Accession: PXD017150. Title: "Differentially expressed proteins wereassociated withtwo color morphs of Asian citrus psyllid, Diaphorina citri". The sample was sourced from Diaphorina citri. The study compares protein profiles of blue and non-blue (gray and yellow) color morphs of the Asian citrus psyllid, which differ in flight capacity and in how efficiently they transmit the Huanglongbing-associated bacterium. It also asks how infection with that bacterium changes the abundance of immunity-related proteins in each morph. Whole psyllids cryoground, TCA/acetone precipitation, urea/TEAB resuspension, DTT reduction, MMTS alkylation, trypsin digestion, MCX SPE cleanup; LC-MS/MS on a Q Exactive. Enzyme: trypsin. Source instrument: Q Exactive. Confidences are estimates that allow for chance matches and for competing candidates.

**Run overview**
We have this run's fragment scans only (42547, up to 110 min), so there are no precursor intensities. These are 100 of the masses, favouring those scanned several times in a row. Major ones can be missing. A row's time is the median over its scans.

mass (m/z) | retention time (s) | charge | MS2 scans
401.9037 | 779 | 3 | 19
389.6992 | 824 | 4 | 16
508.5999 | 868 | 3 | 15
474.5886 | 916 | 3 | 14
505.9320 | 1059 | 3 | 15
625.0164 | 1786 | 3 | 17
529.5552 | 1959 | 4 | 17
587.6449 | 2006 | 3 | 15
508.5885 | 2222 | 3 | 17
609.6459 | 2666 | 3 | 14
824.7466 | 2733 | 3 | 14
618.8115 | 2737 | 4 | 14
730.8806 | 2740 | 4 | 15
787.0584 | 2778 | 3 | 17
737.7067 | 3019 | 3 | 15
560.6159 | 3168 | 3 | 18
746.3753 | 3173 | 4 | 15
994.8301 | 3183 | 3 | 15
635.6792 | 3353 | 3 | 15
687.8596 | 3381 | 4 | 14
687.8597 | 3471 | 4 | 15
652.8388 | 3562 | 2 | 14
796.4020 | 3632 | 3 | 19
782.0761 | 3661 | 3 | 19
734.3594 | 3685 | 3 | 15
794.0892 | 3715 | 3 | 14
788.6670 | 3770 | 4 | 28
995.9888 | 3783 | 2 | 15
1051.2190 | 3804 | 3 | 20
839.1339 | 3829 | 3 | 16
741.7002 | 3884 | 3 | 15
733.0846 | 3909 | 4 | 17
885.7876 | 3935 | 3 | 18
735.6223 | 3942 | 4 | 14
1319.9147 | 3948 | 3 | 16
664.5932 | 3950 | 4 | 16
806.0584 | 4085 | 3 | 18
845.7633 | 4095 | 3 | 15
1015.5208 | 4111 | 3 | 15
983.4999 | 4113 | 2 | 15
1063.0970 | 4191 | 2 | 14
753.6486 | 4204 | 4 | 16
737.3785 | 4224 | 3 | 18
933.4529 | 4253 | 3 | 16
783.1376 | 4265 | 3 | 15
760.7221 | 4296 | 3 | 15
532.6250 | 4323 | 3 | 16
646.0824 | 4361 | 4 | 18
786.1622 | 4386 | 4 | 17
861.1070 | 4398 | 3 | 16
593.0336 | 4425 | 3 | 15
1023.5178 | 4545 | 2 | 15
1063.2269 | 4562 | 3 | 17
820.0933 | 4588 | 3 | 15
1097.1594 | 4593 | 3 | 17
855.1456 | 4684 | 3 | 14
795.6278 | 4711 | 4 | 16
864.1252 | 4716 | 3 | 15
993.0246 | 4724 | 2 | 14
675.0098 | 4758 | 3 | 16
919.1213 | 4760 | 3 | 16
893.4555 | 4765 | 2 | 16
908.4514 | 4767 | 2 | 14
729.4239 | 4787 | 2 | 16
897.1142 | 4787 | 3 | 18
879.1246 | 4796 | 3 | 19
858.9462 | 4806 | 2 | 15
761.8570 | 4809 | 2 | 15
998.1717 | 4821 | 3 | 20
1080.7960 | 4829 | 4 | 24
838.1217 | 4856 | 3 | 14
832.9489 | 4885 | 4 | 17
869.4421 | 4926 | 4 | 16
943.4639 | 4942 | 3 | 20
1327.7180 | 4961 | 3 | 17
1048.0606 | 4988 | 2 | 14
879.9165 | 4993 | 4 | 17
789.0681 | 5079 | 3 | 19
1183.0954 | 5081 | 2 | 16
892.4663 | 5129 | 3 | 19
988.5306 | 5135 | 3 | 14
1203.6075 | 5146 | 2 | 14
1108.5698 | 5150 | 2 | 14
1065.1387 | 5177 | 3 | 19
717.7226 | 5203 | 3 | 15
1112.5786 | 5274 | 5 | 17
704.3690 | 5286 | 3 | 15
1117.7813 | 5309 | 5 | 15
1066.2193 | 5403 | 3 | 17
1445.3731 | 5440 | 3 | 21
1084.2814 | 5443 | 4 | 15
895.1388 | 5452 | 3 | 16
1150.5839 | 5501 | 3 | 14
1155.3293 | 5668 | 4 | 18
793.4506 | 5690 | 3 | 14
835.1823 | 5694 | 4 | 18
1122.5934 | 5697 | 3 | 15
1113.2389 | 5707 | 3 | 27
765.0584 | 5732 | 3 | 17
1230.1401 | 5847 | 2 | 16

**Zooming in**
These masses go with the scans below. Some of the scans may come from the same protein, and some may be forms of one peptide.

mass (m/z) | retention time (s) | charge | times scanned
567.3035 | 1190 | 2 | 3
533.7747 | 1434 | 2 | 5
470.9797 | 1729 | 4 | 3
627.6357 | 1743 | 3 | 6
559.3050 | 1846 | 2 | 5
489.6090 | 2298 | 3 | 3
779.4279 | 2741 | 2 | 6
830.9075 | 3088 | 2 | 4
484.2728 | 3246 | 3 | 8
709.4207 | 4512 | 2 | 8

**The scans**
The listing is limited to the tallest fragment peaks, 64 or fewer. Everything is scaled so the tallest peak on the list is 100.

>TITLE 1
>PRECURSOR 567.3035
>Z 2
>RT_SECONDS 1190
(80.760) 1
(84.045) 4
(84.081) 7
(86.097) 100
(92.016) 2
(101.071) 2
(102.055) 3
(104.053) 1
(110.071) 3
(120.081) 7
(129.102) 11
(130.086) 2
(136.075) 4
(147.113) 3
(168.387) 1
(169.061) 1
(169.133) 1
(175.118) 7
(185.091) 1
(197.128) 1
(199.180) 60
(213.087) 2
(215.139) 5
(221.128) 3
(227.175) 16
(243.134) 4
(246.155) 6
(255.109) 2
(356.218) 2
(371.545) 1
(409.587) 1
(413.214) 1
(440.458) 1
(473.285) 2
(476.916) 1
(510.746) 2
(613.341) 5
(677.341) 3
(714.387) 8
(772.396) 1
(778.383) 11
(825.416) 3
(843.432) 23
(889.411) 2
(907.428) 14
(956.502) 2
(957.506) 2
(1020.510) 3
Putative IDs:
#1 IIETGM[Oxidation]NIAR (prob. 99%)
From: pyruvate kinase (LOC103517402, A0A3Q0J9Y8)
Matched peaks: 84.045 [Imm-E-H2O]; 86.097 [Imm-L/I]; 102.055 [Imm-E]; 104.053 [Imm-M]; 175.118 [y1]; 199.180 [a2]; 215.139 [internal IE-CO]; 227.175 [b2]; 243.134 [internal IE]; 246.155 [y2]; 356.218 [b3]; 473.285 [y4]; 613.341 [y6-CH4SO]; 677.341 [y6]; 714.387 [y7-CH4SO]; 778.383 [y7]; 843.432 [y8-CH4SO]; 889.411 [y8-H2O]; 907.428 [y8]; 1020.510 [y9]

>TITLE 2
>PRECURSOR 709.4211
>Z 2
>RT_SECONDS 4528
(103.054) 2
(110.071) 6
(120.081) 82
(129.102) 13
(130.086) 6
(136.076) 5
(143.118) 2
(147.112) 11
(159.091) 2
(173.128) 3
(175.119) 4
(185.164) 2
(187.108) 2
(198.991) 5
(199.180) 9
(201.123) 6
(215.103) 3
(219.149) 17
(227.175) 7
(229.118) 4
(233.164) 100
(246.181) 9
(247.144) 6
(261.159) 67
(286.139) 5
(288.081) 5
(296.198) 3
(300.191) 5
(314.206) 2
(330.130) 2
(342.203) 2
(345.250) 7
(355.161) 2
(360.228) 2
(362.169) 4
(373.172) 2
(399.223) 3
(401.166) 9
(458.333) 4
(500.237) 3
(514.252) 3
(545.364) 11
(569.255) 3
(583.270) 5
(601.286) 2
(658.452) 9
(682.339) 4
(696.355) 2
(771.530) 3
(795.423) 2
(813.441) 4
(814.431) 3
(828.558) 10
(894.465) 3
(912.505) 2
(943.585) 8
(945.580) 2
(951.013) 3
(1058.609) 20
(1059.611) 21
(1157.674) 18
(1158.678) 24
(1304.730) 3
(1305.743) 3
Putative IDs:
#1 IFVDDGLISLVVK (prob. 99%)
From: pyruvate kinase (LOC103517402, A0A3Q0J9Y8)
Matched peaks: 120.081 [Imm-F]; 129.102 [y1-H2O]; 130.086 [y1-NH3]; 147.112 [y1]; 173.128 [internal IS-CO]; 187.108 [internal VD-CO]; 199.180 [internal LI-CO]; 201.123 [internal IS]; 215.103 [internal VD]; 219.149 [internal FV-CO]; 227.175 [internal LI]; 233.164 [a2]; 246.181 [y2]; 247.144 [internal FV]; 261.159 [b2]; 286.139 [internal DGL]; 288.081 [internal DDG]; 296.198 [internal LIS-H2O]; 300.191 [internal SLV]; 314.206 [internal LIS]; 330.130 [internal VDD]; 345.250 [y3]; 360.228 [b3]; 362.169 [internal FVD]; 399.223 [internal DGLI]; 401.166 [internal DDGL]; 458.333 [y4]; 545.364 [y5]; 658.452 [y6]; 771.530 [y7]; 828.558 [y8]; 943.585 [y9]; 1058.609 [y10]; 1059.611 [y10 isotope]; 1157.674 [y11]; 1158.678 [y11 isotope]; 1304.730 [y12]; 1305.743 [y12 isotope]

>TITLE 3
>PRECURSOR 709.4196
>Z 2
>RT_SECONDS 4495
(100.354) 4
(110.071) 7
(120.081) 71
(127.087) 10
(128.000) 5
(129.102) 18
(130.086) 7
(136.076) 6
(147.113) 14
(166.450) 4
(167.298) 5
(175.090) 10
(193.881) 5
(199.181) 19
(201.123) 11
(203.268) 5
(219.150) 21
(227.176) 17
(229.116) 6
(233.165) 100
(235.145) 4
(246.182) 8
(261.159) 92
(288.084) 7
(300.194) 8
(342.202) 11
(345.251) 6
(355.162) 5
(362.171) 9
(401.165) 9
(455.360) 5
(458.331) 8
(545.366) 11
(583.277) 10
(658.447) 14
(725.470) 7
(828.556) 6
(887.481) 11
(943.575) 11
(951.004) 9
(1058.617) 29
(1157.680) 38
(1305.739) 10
The same precursor as scan 2. Shared peaks include scan 2's y3, y4, y5, y6, y8, y9, y10 and y11.
Putative IDs:
#1 IFVDDGLISLVVK (prob. 99%)
From: pyruvate kinase (LOC103517402, A0A3Q0J9Y8)
Matched peaks: 120.081 [Imm-F]; 129.102 [y1-H2O]; 130.086 [y1-NH3]; 147.113 [y1]; 199.181 [internal LI-CO]; 201.123 [internal IS]; 227.176 [internal LI]; 233.165 [a2]; 246.182 [y2]; 261.159 [b2]; 288.084 [internal DDG]; 300.194 [internal SLV]; 345.251 [y3]; 362.171 [internal FVD]; 401.165 [internal DDGL]; 458.331 [y4]; 545.366 [y5]; 658.447 [y6]; 828.556 [y8]; 943.575 [y9]; 1058.617 [y10]; 1157.680 [y11]

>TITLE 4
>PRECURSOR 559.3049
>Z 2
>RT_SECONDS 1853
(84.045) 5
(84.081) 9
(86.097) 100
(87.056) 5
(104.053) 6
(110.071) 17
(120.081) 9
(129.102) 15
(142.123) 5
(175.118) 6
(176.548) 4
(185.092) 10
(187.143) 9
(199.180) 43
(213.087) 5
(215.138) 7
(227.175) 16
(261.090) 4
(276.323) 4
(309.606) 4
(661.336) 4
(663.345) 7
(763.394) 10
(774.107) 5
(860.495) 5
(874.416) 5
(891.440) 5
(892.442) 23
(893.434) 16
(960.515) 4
Compared with scan 1, the neutral mass is about 16.00 Da lighter. Shared peaks include scan 1's b2 and y1. Moved by the same mass: that scan's y6 to 661.336, y8 to 891.440.
Putative IDs:
#1 IIETGMNIAR (prob. 90%)
From: pyruvate kinase (LOC103517402, A0A3Q0J9Y8)
Matched peaks: 84.045 [Imm-E-H2O]; 86.097 [Imm-L/I]; 87.056 [Imm-N]; 104.053 [Imm-M]; 175.118 [y1]; 199.180 [a2]; 227.175 [b2]; 661.336 [y6]; 874.416 [y8-NH3]; 891.440 [y8]

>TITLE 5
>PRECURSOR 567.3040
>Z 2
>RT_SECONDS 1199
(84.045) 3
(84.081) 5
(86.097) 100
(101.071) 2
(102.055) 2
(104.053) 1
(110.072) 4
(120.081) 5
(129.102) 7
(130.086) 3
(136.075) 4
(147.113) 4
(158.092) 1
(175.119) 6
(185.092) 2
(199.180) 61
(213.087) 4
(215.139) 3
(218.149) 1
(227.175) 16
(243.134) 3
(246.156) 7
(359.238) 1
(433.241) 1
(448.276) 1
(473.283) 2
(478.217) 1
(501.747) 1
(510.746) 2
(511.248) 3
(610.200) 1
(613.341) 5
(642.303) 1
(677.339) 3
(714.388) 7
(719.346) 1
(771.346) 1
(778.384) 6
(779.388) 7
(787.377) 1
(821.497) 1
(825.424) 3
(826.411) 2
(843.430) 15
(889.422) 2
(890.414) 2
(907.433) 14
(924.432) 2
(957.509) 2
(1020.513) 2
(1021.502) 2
Same precursor as scan 1 and at about the same time. Shared peaks include scan 1's b2, y1, y2, y4, y6, y7, y8 and y9.
Putative IDs:
#1 IIETGM[Oxidation]NIAR (prob. 99%)
From: pyruvate kinase (LOC103517402, A0A3Q0J9Y8)
Matched peaks: 84.045 [Imm-E-H2O]; 86.097 [Imm-L/I]; 102.055 [Imm-E]; 104.053 [Imm-M]; 158.092 [y1-NH3]; 175.119 [y1]; 199.180 [a2]; 215.139 [internal IE-CO]; 227.175 [b2]; 243.134 [internal IE]; 246.156 [y2]; 359.238 [y3]; 473.283 [y4]; 613.341 [y6-CH4SO]; 677.339 [y6]; 714.388 [y7-CH4SO]; 778.384 [y7]; 843.430 [y8-CH4SO]; 889.422 [y8-H2O]; 907.433 [y8]; 1020.513 [y9]

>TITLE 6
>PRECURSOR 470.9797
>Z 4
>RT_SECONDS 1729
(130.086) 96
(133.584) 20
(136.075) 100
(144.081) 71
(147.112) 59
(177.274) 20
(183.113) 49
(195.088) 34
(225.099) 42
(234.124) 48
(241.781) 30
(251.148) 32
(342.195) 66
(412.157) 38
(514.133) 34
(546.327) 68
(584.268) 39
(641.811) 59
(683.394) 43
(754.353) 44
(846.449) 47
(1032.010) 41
Putative IDs:
#1 LNFSHGSYEYHGQTIK (prob. 90%)
From: pyruvate kinase (LOC103517402, A0A3Q0J9Y8)
Matched peaks: 130.086 [y1-NH3]; 136.075 [Imm-Y]; 147.112 [y1]; 195.088 [internal HG]; 225.099 [internal SH]; 342.195 [y6++]; 546.327 [y5]; 641.811 [y11++]; 683.394 [y6]; 846.449 [y7]

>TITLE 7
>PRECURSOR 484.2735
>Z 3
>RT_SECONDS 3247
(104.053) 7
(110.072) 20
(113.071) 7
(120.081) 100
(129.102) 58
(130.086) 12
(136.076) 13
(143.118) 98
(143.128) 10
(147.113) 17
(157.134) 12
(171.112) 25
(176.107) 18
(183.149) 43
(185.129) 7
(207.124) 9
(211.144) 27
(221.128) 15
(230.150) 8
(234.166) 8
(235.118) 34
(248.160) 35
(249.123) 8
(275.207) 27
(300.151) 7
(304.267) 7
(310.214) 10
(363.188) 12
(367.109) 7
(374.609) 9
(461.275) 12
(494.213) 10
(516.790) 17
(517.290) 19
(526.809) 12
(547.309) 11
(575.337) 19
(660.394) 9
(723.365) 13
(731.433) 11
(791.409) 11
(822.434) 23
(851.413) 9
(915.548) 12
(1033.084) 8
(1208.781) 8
Putative IDs:
#1 IGMPHALAIALDTK (prob. 99%)
From: pyruvate kinase (LOC103517402, A0A3Q0J9Y8)
Matched peaks: 104.053 [Imm-M]; 110.072 [Imm-H]; 129.102 [y1-H2O]; 130.086 [y1-NH3]; 143.118 [a2]; 147.113 [y1]; 171.112 [b2]; 230.150 [y2-H2O]; 248.160 [y2]; 363.188 [y3]; 526.809 [y10++]; 547.309 [y5]; 575.337 [y11++]; 660.394 [y6]; 731.433 [y7]; 915.548 [y9]

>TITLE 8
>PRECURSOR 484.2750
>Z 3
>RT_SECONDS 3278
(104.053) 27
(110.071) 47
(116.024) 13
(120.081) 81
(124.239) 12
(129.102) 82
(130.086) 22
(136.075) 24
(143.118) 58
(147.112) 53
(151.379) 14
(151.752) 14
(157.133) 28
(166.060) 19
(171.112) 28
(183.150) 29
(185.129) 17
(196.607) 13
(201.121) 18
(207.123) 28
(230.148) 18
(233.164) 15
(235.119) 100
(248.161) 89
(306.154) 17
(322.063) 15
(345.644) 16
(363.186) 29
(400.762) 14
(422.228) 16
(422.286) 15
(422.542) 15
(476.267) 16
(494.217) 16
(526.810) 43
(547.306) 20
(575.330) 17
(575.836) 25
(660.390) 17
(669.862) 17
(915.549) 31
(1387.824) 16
Same precursor as scan 7. The peaks in common include that scan's y1, y2, y3, y5, y6, y9, y10++ and y11++.
Putative IDs:
#1 IGMPHALAIALDTK (prob. 99%)
From: pyruvate kinase (LOC103517402, A0A3Q0J9Y8)
Matched peaks: 104.053 [Imm-M]; 110.071 [Imm-H]; 129.102 [y1-H2O]; 130.086 [y1-NH3]; 143.118 [a2]; 147.112 [y1]; 157.133 [internal AL-CO]; 171.112 [b2]; 185.129 [internal AL]; 207.123 [internal PH-CO]; 230.148 [y2-H2O]; 235.119 [internal PH]; 248.161 [y2]; 306.154 [internal PHA]; 363.186 [y3]; 476.267 [y4]; 526.810 [y10++]; 547.306 [y5]; 575.330 [y11++]; 660.390 [y6]; 915.549 [y9]

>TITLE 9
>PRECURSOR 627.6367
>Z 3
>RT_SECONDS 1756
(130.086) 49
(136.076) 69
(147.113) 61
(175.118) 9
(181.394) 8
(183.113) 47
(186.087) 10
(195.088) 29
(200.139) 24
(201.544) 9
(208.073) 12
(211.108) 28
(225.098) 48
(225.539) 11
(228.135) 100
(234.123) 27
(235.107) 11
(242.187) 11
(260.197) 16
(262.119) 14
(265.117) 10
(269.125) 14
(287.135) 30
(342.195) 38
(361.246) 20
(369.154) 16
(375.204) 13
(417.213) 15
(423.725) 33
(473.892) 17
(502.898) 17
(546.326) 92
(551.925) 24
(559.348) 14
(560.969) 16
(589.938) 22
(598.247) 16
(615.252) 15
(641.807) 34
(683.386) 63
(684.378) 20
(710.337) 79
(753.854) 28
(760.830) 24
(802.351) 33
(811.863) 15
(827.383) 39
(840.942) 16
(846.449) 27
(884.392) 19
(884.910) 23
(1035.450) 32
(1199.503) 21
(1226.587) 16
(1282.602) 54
Same neutral mass as scan 6, at another charge and at about the same time. Shared peaks include scan 6's y1, y5, y6, y6++, y7 and y11++.
Putative IDs:
#1 LNFSHGSYEYHGQTIK (prob. 99%)
From: pyruvate kinase (LOC103517402, A0A3Q0J9Y8)
Matched peaks: 130.086 [y1-NH3]; 136.076 [Imm-Y]; 147.113 [y1]; 186.087 [internal GQ]; 195.088 [internal HG]; 200.139 [a2]; 211.108 [b2-NH3]; 225.098 [internal SH]; 228.135 [b2]; 234.123 [internal NF-CO]; 235.107 [internal FS]; 242.187 [y2-H2O]; 260.197 [y2]; 262.119 [internal NF]; 269.125 [internal GQT-H2O]; 287.135 [internal GQT]; 342.195 [y6++]; 361.246 [y3]; 369.154 [internal SHGS]; 375.204 [b3]; 423.725 [y7++]; 546.326 [y5]; 551.925 [y14+++]; 589.938 [y15+++]; 641.807 [y11++]; 683.386 [y6]; 710.337 [y12++]; 753.854 [y13++]; 760.830 [b13++]; 802.351 [b14-H2O++]; 827.383 [y14++]; 846.449 [y7]; 1035.450 [b9]; 1282.602 [y11]

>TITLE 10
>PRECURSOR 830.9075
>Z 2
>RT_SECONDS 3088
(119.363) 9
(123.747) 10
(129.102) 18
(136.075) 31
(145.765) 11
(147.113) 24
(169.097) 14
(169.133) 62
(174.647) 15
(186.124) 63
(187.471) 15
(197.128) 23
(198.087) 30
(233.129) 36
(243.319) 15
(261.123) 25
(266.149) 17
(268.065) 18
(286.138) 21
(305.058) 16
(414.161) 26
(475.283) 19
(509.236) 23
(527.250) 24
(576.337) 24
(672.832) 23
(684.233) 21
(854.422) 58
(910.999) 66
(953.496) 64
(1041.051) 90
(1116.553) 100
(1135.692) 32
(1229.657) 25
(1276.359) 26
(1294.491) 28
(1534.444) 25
Putative IDs:
#1 GSATDLYVDYTNITK (prob. 99%)
From: pyruvate kinase (LOC103517402, A0A3Q0J9Y8)
Matched peaks: 129.102 [y1-H2O]; 136.075 [Imm-Y]; 147.113 [y1]; 198.087 [b3-H2O]; 414.161 [b5-H2O]; 475.283 [y4]; 527.250 [b6-H2O]; 576.337 [y5]; 672.832 [y11++]; 854.422 [y7]; 953.496 [y8]; 1116.553 [y9]; 1229.657 [y10]

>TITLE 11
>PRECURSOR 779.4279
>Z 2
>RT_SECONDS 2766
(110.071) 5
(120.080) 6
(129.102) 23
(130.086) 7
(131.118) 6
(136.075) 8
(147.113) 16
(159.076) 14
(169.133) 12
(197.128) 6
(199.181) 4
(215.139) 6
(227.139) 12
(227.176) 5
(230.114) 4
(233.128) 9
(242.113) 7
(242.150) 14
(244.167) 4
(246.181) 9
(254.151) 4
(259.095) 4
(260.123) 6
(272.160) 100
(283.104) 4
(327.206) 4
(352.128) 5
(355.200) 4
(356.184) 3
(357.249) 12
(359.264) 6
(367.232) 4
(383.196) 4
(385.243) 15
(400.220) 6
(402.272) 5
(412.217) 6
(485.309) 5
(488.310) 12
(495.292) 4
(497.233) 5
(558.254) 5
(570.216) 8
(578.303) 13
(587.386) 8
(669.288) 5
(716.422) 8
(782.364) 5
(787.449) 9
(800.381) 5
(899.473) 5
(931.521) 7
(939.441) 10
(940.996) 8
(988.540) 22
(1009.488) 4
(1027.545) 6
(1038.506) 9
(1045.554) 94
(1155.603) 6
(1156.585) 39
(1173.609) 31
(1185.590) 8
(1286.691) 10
Putative IDs:
#1 TGLLQGGGSAEVELVK (prob. 99%)
From: pyruvate kinase (LOC103517402, A0A3Q0J9Y8)
Matched peaks: 129.102 [y1-H2O]; 130.086 [y1-NH3]; 147.113 [y1]; 159.076 [b2]; 199.181 [internal LL-CO]; 227.176 [internal LL]; 242.150 [internal LQ]; 244.167 [a3]; 246.181 [y2]; 254.151 [b3-H2O]; 272.160 [b3]; 357.249 [a4]; 359.264 [y3]; 367.232 [b4-H2O]; 385.243 [b4]; 488.310 [y4]; 495.292 [b5-H2O]; 578.303 [y12-H2O++]; 716.422 [y6]; 787.449 [y7]; 931.521 [y9]; 988.540 [y10]; 1027.545 [y11-H2O]; 1045.554 [y11]; 1155.603 [y12-H2O]; 1156.585 [y12-NH3]; 1173.609 [y12]; 1286.691 [y13]

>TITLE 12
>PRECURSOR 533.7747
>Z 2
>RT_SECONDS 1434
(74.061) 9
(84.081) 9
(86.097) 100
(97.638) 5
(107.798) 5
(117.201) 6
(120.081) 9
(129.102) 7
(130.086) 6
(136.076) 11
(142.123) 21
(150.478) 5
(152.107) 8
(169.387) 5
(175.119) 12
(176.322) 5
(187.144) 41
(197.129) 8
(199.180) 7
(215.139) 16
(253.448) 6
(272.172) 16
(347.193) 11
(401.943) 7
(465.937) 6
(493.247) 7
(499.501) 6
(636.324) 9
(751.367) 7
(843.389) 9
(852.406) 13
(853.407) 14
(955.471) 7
Putative IDs:
#1 LTTDAAFAEK (prob. 90%)
From: pyruvate kinase (LOC103517402, A0A3Q0J9Y8)
Matched peaks: 74.061 [Imm-T]; 84.081 [Imm-K-NH3]; 86.097 [Imm-L/I]; 120.081 [Imm-F]; 129.102 [y1-H2O]; 130.086 [y1-NH3]; 187.144 [a2]; 197.129 [b2-H2O]; 215.139 [b2]; 347.193 [y3]; 636.324 [y6]; 751.367 [y7]; 852.406 [y8]

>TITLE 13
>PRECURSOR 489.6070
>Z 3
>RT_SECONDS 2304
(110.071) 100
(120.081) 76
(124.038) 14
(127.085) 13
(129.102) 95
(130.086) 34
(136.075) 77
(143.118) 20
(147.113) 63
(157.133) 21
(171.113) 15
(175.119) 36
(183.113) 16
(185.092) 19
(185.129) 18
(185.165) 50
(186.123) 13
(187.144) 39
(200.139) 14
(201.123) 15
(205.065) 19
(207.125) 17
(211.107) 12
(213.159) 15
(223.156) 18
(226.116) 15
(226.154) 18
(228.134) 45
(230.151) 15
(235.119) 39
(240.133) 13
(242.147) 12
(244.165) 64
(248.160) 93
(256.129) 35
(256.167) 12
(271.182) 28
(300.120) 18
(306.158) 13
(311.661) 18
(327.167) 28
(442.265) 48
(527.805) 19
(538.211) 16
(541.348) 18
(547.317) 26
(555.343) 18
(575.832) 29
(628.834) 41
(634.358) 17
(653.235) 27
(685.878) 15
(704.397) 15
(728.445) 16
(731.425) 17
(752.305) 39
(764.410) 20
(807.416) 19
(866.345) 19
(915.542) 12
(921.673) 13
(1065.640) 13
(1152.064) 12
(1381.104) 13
Relative to scan 8, this peptide measures about 16.00 Da heavier. The peaks in common include scan 8's b2, y1, y2, y5 and y9.
Putative IDs:
#1 IGM[Oxidation]PHALAIALDTK (prob. 98%)
From: pyruvate kinase (LOC103517402, A0A3Q0J9Y8)
Matched peaks: 110.071 [Imm-H]; 129.102 [y1-H2O]; 130.086 [y1-NH3]; 143.118 [a2]; 147.113 [y1]; 171.113 [b2]; 230.151 [y2-H2O]; 248.160 [y2]; 256.167 [internal ALA]; 306.158 [internal PHA]; 547.317 [y5]; 731.425 [y7]; 807.416 [b8]; 915.542 [y9]

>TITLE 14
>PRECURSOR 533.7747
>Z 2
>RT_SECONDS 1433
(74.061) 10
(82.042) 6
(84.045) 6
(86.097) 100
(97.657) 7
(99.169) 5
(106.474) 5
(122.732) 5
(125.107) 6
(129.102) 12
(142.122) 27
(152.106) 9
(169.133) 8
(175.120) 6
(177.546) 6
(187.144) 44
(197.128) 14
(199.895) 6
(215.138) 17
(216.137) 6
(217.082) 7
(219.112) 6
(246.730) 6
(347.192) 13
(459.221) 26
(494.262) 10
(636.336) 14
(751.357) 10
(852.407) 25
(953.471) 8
Same precursor as scan 12 and at about the same time. Shared peaks include scan 12's b2, y3, y6, y7 and y8.
Putative IDs:
#1 LTTDAAFAEK (prob. 99%)
From: pyruvate kinase (LOC103517402, A0A3Q0J9Y8)
Matched peaks: 74.061 [Imm-T]; 84.045 [Imm-E-H2O]; 86.097 [Imm-L/I]; 129.102 [y1-H2O]; 187.144 [a2]; 197.128 [b2-H2O]; 215.138 [b2]; 217.082 [internal TD]; 219.112 [internal AF]; 347.192 [y3]; 494.262 [y4]; 636.336 [y6]; 751.357 [y7]; 852.407 [y8]; 953.471 [y9]

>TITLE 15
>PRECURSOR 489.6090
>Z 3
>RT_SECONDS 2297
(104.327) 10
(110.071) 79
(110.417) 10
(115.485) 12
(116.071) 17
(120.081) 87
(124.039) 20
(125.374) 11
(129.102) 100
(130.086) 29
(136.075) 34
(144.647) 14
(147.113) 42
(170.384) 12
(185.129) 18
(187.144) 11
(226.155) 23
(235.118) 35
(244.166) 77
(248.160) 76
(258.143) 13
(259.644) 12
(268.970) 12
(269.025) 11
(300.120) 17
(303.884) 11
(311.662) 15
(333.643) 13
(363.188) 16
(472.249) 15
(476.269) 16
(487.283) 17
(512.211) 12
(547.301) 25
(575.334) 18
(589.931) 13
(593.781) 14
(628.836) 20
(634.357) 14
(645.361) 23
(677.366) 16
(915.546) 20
Same precursor as scan 13 and at about the same time. Shared peaks include scan 13's y1, y2 and y9.
Putative IDs:
#1 IGM[Oxidation]PHALAIALDTK (prob. 90%)
From: pyruvate kinase (LOC103517402, A0A3Q0J9Y8)
Matched peaks: 110.071 [Imm-H]; 116.071 [y2-NH3++]; 129.102 [y1-H2O]; 130.086 [y1-NH3]; 147.113 [y1]; 248.160 [y2]; 363.188 [y3]; 476.269 [y4]; 547.301 [y5]; 575.334 [y11++]; 645.361 [y13-CH4SO++]; 677.366 [y13++]; 915.546 [y9]

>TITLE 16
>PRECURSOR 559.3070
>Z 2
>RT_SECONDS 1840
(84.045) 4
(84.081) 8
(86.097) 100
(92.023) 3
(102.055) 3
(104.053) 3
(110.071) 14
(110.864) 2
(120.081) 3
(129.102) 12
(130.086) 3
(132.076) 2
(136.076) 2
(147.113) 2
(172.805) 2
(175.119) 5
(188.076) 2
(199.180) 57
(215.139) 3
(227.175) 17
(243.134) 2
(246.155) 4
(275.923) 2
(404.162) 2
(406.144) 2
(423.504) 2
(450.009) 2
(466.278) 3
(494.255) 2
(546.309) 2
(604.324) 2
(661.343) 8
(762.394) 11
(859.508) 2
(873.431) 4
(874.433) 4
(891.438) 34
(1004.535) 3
Same precursor as scan 4 and at about the same time. Recurring here: that scan's b2, y1, y6 and y8.
Putative IDs:
#1 IIETGMNIAR (prob. 99%)
From: pyruvate kinase (LOC103517402, A0A3Q0J9Y8)
Matched peaks: 84.045 [Imm-E-H2O]; 86.097 [Imm-L/I]; 102.055 [Imm-E]; 104.053 [Imm-M]; 175.119 [y1]; 199.180 [a2]; 215.139 [internal IE-CO]; 227.175 [b2]; 243.134 [internal IE]; 246.155 [y2]; 404.162 [internal TGMN]; 494.255 [y9-NH3++]; 604.324 [y5]; 661.343 [y6]; 762.394 [y7]; 873.431 [y8-H2O]; 874.433 [y8-H2O isotope]; 891.438 [y8]

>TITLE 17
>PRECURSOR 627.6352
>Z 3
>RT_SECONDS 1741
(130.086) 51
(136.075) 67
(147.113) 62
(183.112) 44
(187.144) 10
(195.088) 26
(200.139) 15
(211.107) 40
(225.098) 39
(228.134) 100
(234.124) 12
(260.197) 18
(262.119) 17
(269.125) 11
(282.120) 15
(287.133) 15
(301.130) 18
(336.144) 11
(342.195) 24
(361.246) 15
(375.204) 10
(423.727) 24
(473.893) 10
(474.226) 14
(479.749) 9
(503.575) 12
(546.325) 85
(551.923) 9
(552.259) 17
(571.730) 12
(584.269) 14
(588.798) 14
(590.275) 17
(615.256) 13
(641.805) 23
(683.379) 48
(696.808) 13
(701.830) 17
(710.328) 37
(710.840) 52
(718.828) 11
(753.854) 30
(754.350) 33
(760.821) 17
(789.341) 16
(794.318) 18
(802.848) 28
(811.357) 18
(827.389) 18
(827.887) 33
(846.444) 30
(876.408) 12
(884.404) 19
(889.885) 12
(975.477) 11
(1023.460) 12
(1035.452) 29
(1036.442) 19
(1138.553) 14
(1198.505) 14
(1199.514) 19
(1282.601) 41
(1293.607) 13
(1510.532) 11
The same precursor as scan 9 and at about the same time. The peaks in common include scan 9's y7, y7++, y11, y11++, y12++, y13++, y14++ and y14+++.
Putative IDs:
#1 LNFSHGSYEYHGQTIK (prob. 99%)
From: pyruvate kinase (LOC103517402, A0A3Q0J9Y8)
Matched peaks: 130.086 [y1-NH3]; 136.075 [Imm-Y]; 147.113 [y1]; 195.088 [internal HG]; 200.139 [a2]; 211.107 [b2-NH3]; 225.098 [internal SH]; 228.134 [b2]; 234.124 [internal NF-CO]; 260.197 [y2]; 262.119 [internal NF]; 269.125 [internal GQT-H2O]; 282.120 [internal SHG]; 287.133 [internal GQT]; 301.130 [internal YH]; 342.195 [y6++]; 361.246 [y3]; 375.204 [b3]; 423.727 [y7++]; 546.325 [y5]; 551.923 [y14+++]; 552.259 [y14+++ isotope]; 641.805 [y11++]; 683.379 [y6]; 696.808 [b12++]; 701.830 [y12-NH3++]; 710.328 [y12++]; 753.854 [y13++]; 754.350 [y13++ isotope]; 760.821 [b13++]; 802.848 [b14-NH3++]; 811.357 [b14++]; 827.389 [y14++]; 827.887 [y14++ isotope]; 846.444 [y7]; 884.404 [y15++]; 975.477 [y8]; 1035.452 [b9]; 1138.553 [y9]; 1198.505 [b10]; 1199.514 [b10 isotope]; 1282.601 [y11]

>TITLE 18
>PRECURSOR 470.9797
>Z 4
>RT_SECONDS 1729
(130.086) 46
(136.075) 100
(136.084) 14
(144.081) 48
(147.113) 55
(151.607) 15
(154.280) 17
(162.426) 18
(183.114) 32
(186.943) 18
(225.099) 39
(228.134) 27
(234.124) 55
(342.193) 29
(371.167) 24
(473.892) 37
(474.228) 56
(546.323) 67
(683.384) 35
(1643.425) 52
Same precursor as scan 6 and at about the same time. Recurring here: scan 6's y1, y5, y6 and y6++.
Putative IDs:
#1 LNFSHGSYEYHGQTIK (prob. 90%)
From: pyruvate kinase (LOC103517402, A0A3Q0J9Y8)
Matched peaks: 130.086 [y1-NH3]; 136.075 [Imm-Y]; 147.113 [y1]; 225.099 [internal SH]; 228.134 [b2]; 342.193 [y6++]; 473.892 [y12+++]; 474.228 [y12+++ isotope]; 546.323 [y5]; 683.384 [y6]

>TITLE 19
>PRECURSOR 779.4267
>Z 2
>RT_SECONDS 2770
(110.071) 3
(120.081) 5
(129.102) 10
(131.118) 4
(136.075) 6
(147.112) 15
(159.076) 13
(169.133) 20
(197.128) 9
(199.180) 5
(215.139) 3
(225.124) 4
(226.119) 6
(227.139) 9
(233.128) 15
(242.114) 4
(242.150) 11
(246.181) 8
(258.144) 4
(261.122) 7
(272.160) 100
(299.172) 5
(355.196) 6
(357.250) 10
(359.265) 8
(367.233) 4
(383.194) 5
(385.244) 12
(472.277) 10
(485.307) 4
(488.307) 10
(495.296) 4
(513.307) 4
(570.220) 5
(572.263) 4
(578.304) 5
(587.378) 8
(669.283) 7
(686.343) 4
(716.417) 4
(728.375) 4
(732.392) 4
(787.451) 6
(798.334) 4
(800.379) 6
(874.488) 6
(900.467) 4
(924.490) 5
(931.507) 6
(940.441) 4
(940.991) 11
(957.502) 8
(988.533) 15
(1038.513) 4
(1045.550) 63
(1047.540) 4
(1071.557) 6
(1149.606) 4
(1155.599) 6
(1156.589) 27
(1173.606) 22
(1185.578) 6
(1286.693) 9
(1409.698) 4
The same precursor as scan 11 and at about the same time. Shared peaks include scan 11's y4, y6, y7, y9, y10, y11, y12 and y13.
Putative IDs:
#1 TGLLQGGGSAEVELVK (prob. 99%)
From: pyruvate kinase (LOC103517402, A0A3Q0J9Y8)
Matched peaks: 129.102 [y1-H2O]; 147.112 [y1]; 159.076 [b2]; 242.150 [internal LQ]; 246.181 [y2]; 272.160 [b3]; 299.172 [internal LQG]; 357.250 [a4]; 359.265 [y3]; 367.233 [b4-H2O]; 385.244 [b4]; 485.307 [a5]; 488.307 [y4]; 495.296 [b5-H2O]; 513.307 [b5]; 578.304 [y12-H2O++]; 587.378 [y5]; 716.417 [y6]; 787.451 [y7]; 874.488 [y8]; 931.507 [y9]; 988.533 [y10]; 1045.550 [y11]; 1155.599 [y12-H2O]; 1156.589 [y12-NH3]; 1173.606 [y12]; 1286.693 [y13]

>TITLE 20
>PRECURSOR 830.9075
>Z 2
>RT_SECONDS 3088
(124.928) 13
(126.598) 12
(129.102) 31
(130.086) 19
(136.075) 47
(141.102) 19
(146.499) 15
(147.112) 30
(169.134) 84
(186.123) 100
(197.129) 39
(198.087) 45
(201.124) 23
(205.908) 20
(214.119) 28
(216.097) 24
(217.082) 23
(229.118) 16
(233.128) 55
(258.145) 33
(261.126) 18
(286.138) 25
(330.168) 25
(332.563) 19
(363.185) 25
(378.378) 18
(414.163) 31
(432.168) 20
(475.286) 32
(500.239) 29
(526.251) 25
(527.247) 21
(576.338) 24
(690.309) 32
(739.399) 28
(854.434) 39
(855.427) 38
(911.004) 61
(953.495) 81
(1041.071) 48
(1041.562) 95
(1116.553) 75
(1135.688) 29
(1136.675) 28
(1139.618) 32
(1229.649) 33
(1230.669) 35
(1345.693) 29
The same precursor as scan 10 and at about the same time. Shared peaks include that scan's y1, y4, y5, y7, y8, y9 and y10.
Putative IDs:
#1 GSATDLYVDYTNITK (prob. 99%)
From: pyruvate kinase (LOC103517402, A0A3Q0J9Y8)
Matched peaks: 129.102 [y1-H2O]; 130.086 [y1-NH3]; 136.075 [Imm-Y]; 147.112 [y1]; 198.087 [b3-H2O]; 216.097 [b3]; 330.168 [internal TDL]; 414.163 [b5-H2O]; 432.168 [b5]; 475.286 [y4]; 527.247 [b6-H2O]; 576.338 [y5]; 690.309 [b7-H2O]; 739.399 [y6]; 854.434 [y7]; 953.495 [y8]; 1116.553 [y9]; 1229.649 [y10]

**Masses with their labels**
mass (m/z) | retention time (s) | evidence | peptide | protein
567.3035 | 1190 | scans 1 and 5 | IIETGM[Oxidation]NIAR | pyruvate kinase (A0A3Q0J9Y8)
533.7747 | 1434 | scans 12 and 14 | LTTDAAFAEK | pyruvate kinase (A0A3Q0J9Y8)
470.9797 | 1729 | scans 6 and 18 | LNFSHGSYEYHGQTIK | pyruvate kinase (A0A3Q0J9Y8)
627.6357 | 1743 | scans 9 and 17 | LNFSHGSYEYHGQTIK | pyruvate kinase (A0A3Q0J9Y8)
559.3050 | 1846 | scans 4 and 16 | IIETGMNIAR | pyruvate kinase (A0A3Q0J9Y8)
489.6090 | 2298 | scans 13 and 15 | IGM[Oxidation]PHALAIALDTK | pyruvate kinase (A0A3Q0J9Y8)
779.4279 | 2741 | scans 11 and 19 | TGLLQGGGSAEVELVK | pyruvate kinase (A0A3Q0J9Y8)
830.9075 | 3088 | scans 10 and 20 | GSATDLYVDYTNITK | pyruvate kinase (A0A3Q0J9Y8)
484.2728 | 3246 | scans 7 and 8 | IGMPHALAIALDTK | pyruvate kinase (A0A3Q0J9Y8)
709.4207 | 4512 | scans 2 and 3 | IFVDDGLISLVVK | pyruvate kinase (A0A3Q0J9Y8)

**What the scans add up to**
- Scans 1, 2, 3, 4, 5, 6, 7, 8, 9, 10, 11, 12, 13, 14, 15, 16, 17, 18, 19 and 20: 7 peptides of pyruvate kinase (LOC103517402, A0A3Q0J9Y8). These scans cover residues 107-132, 145-158, 164-179, 185-209 and 217-229 of its 339 residues.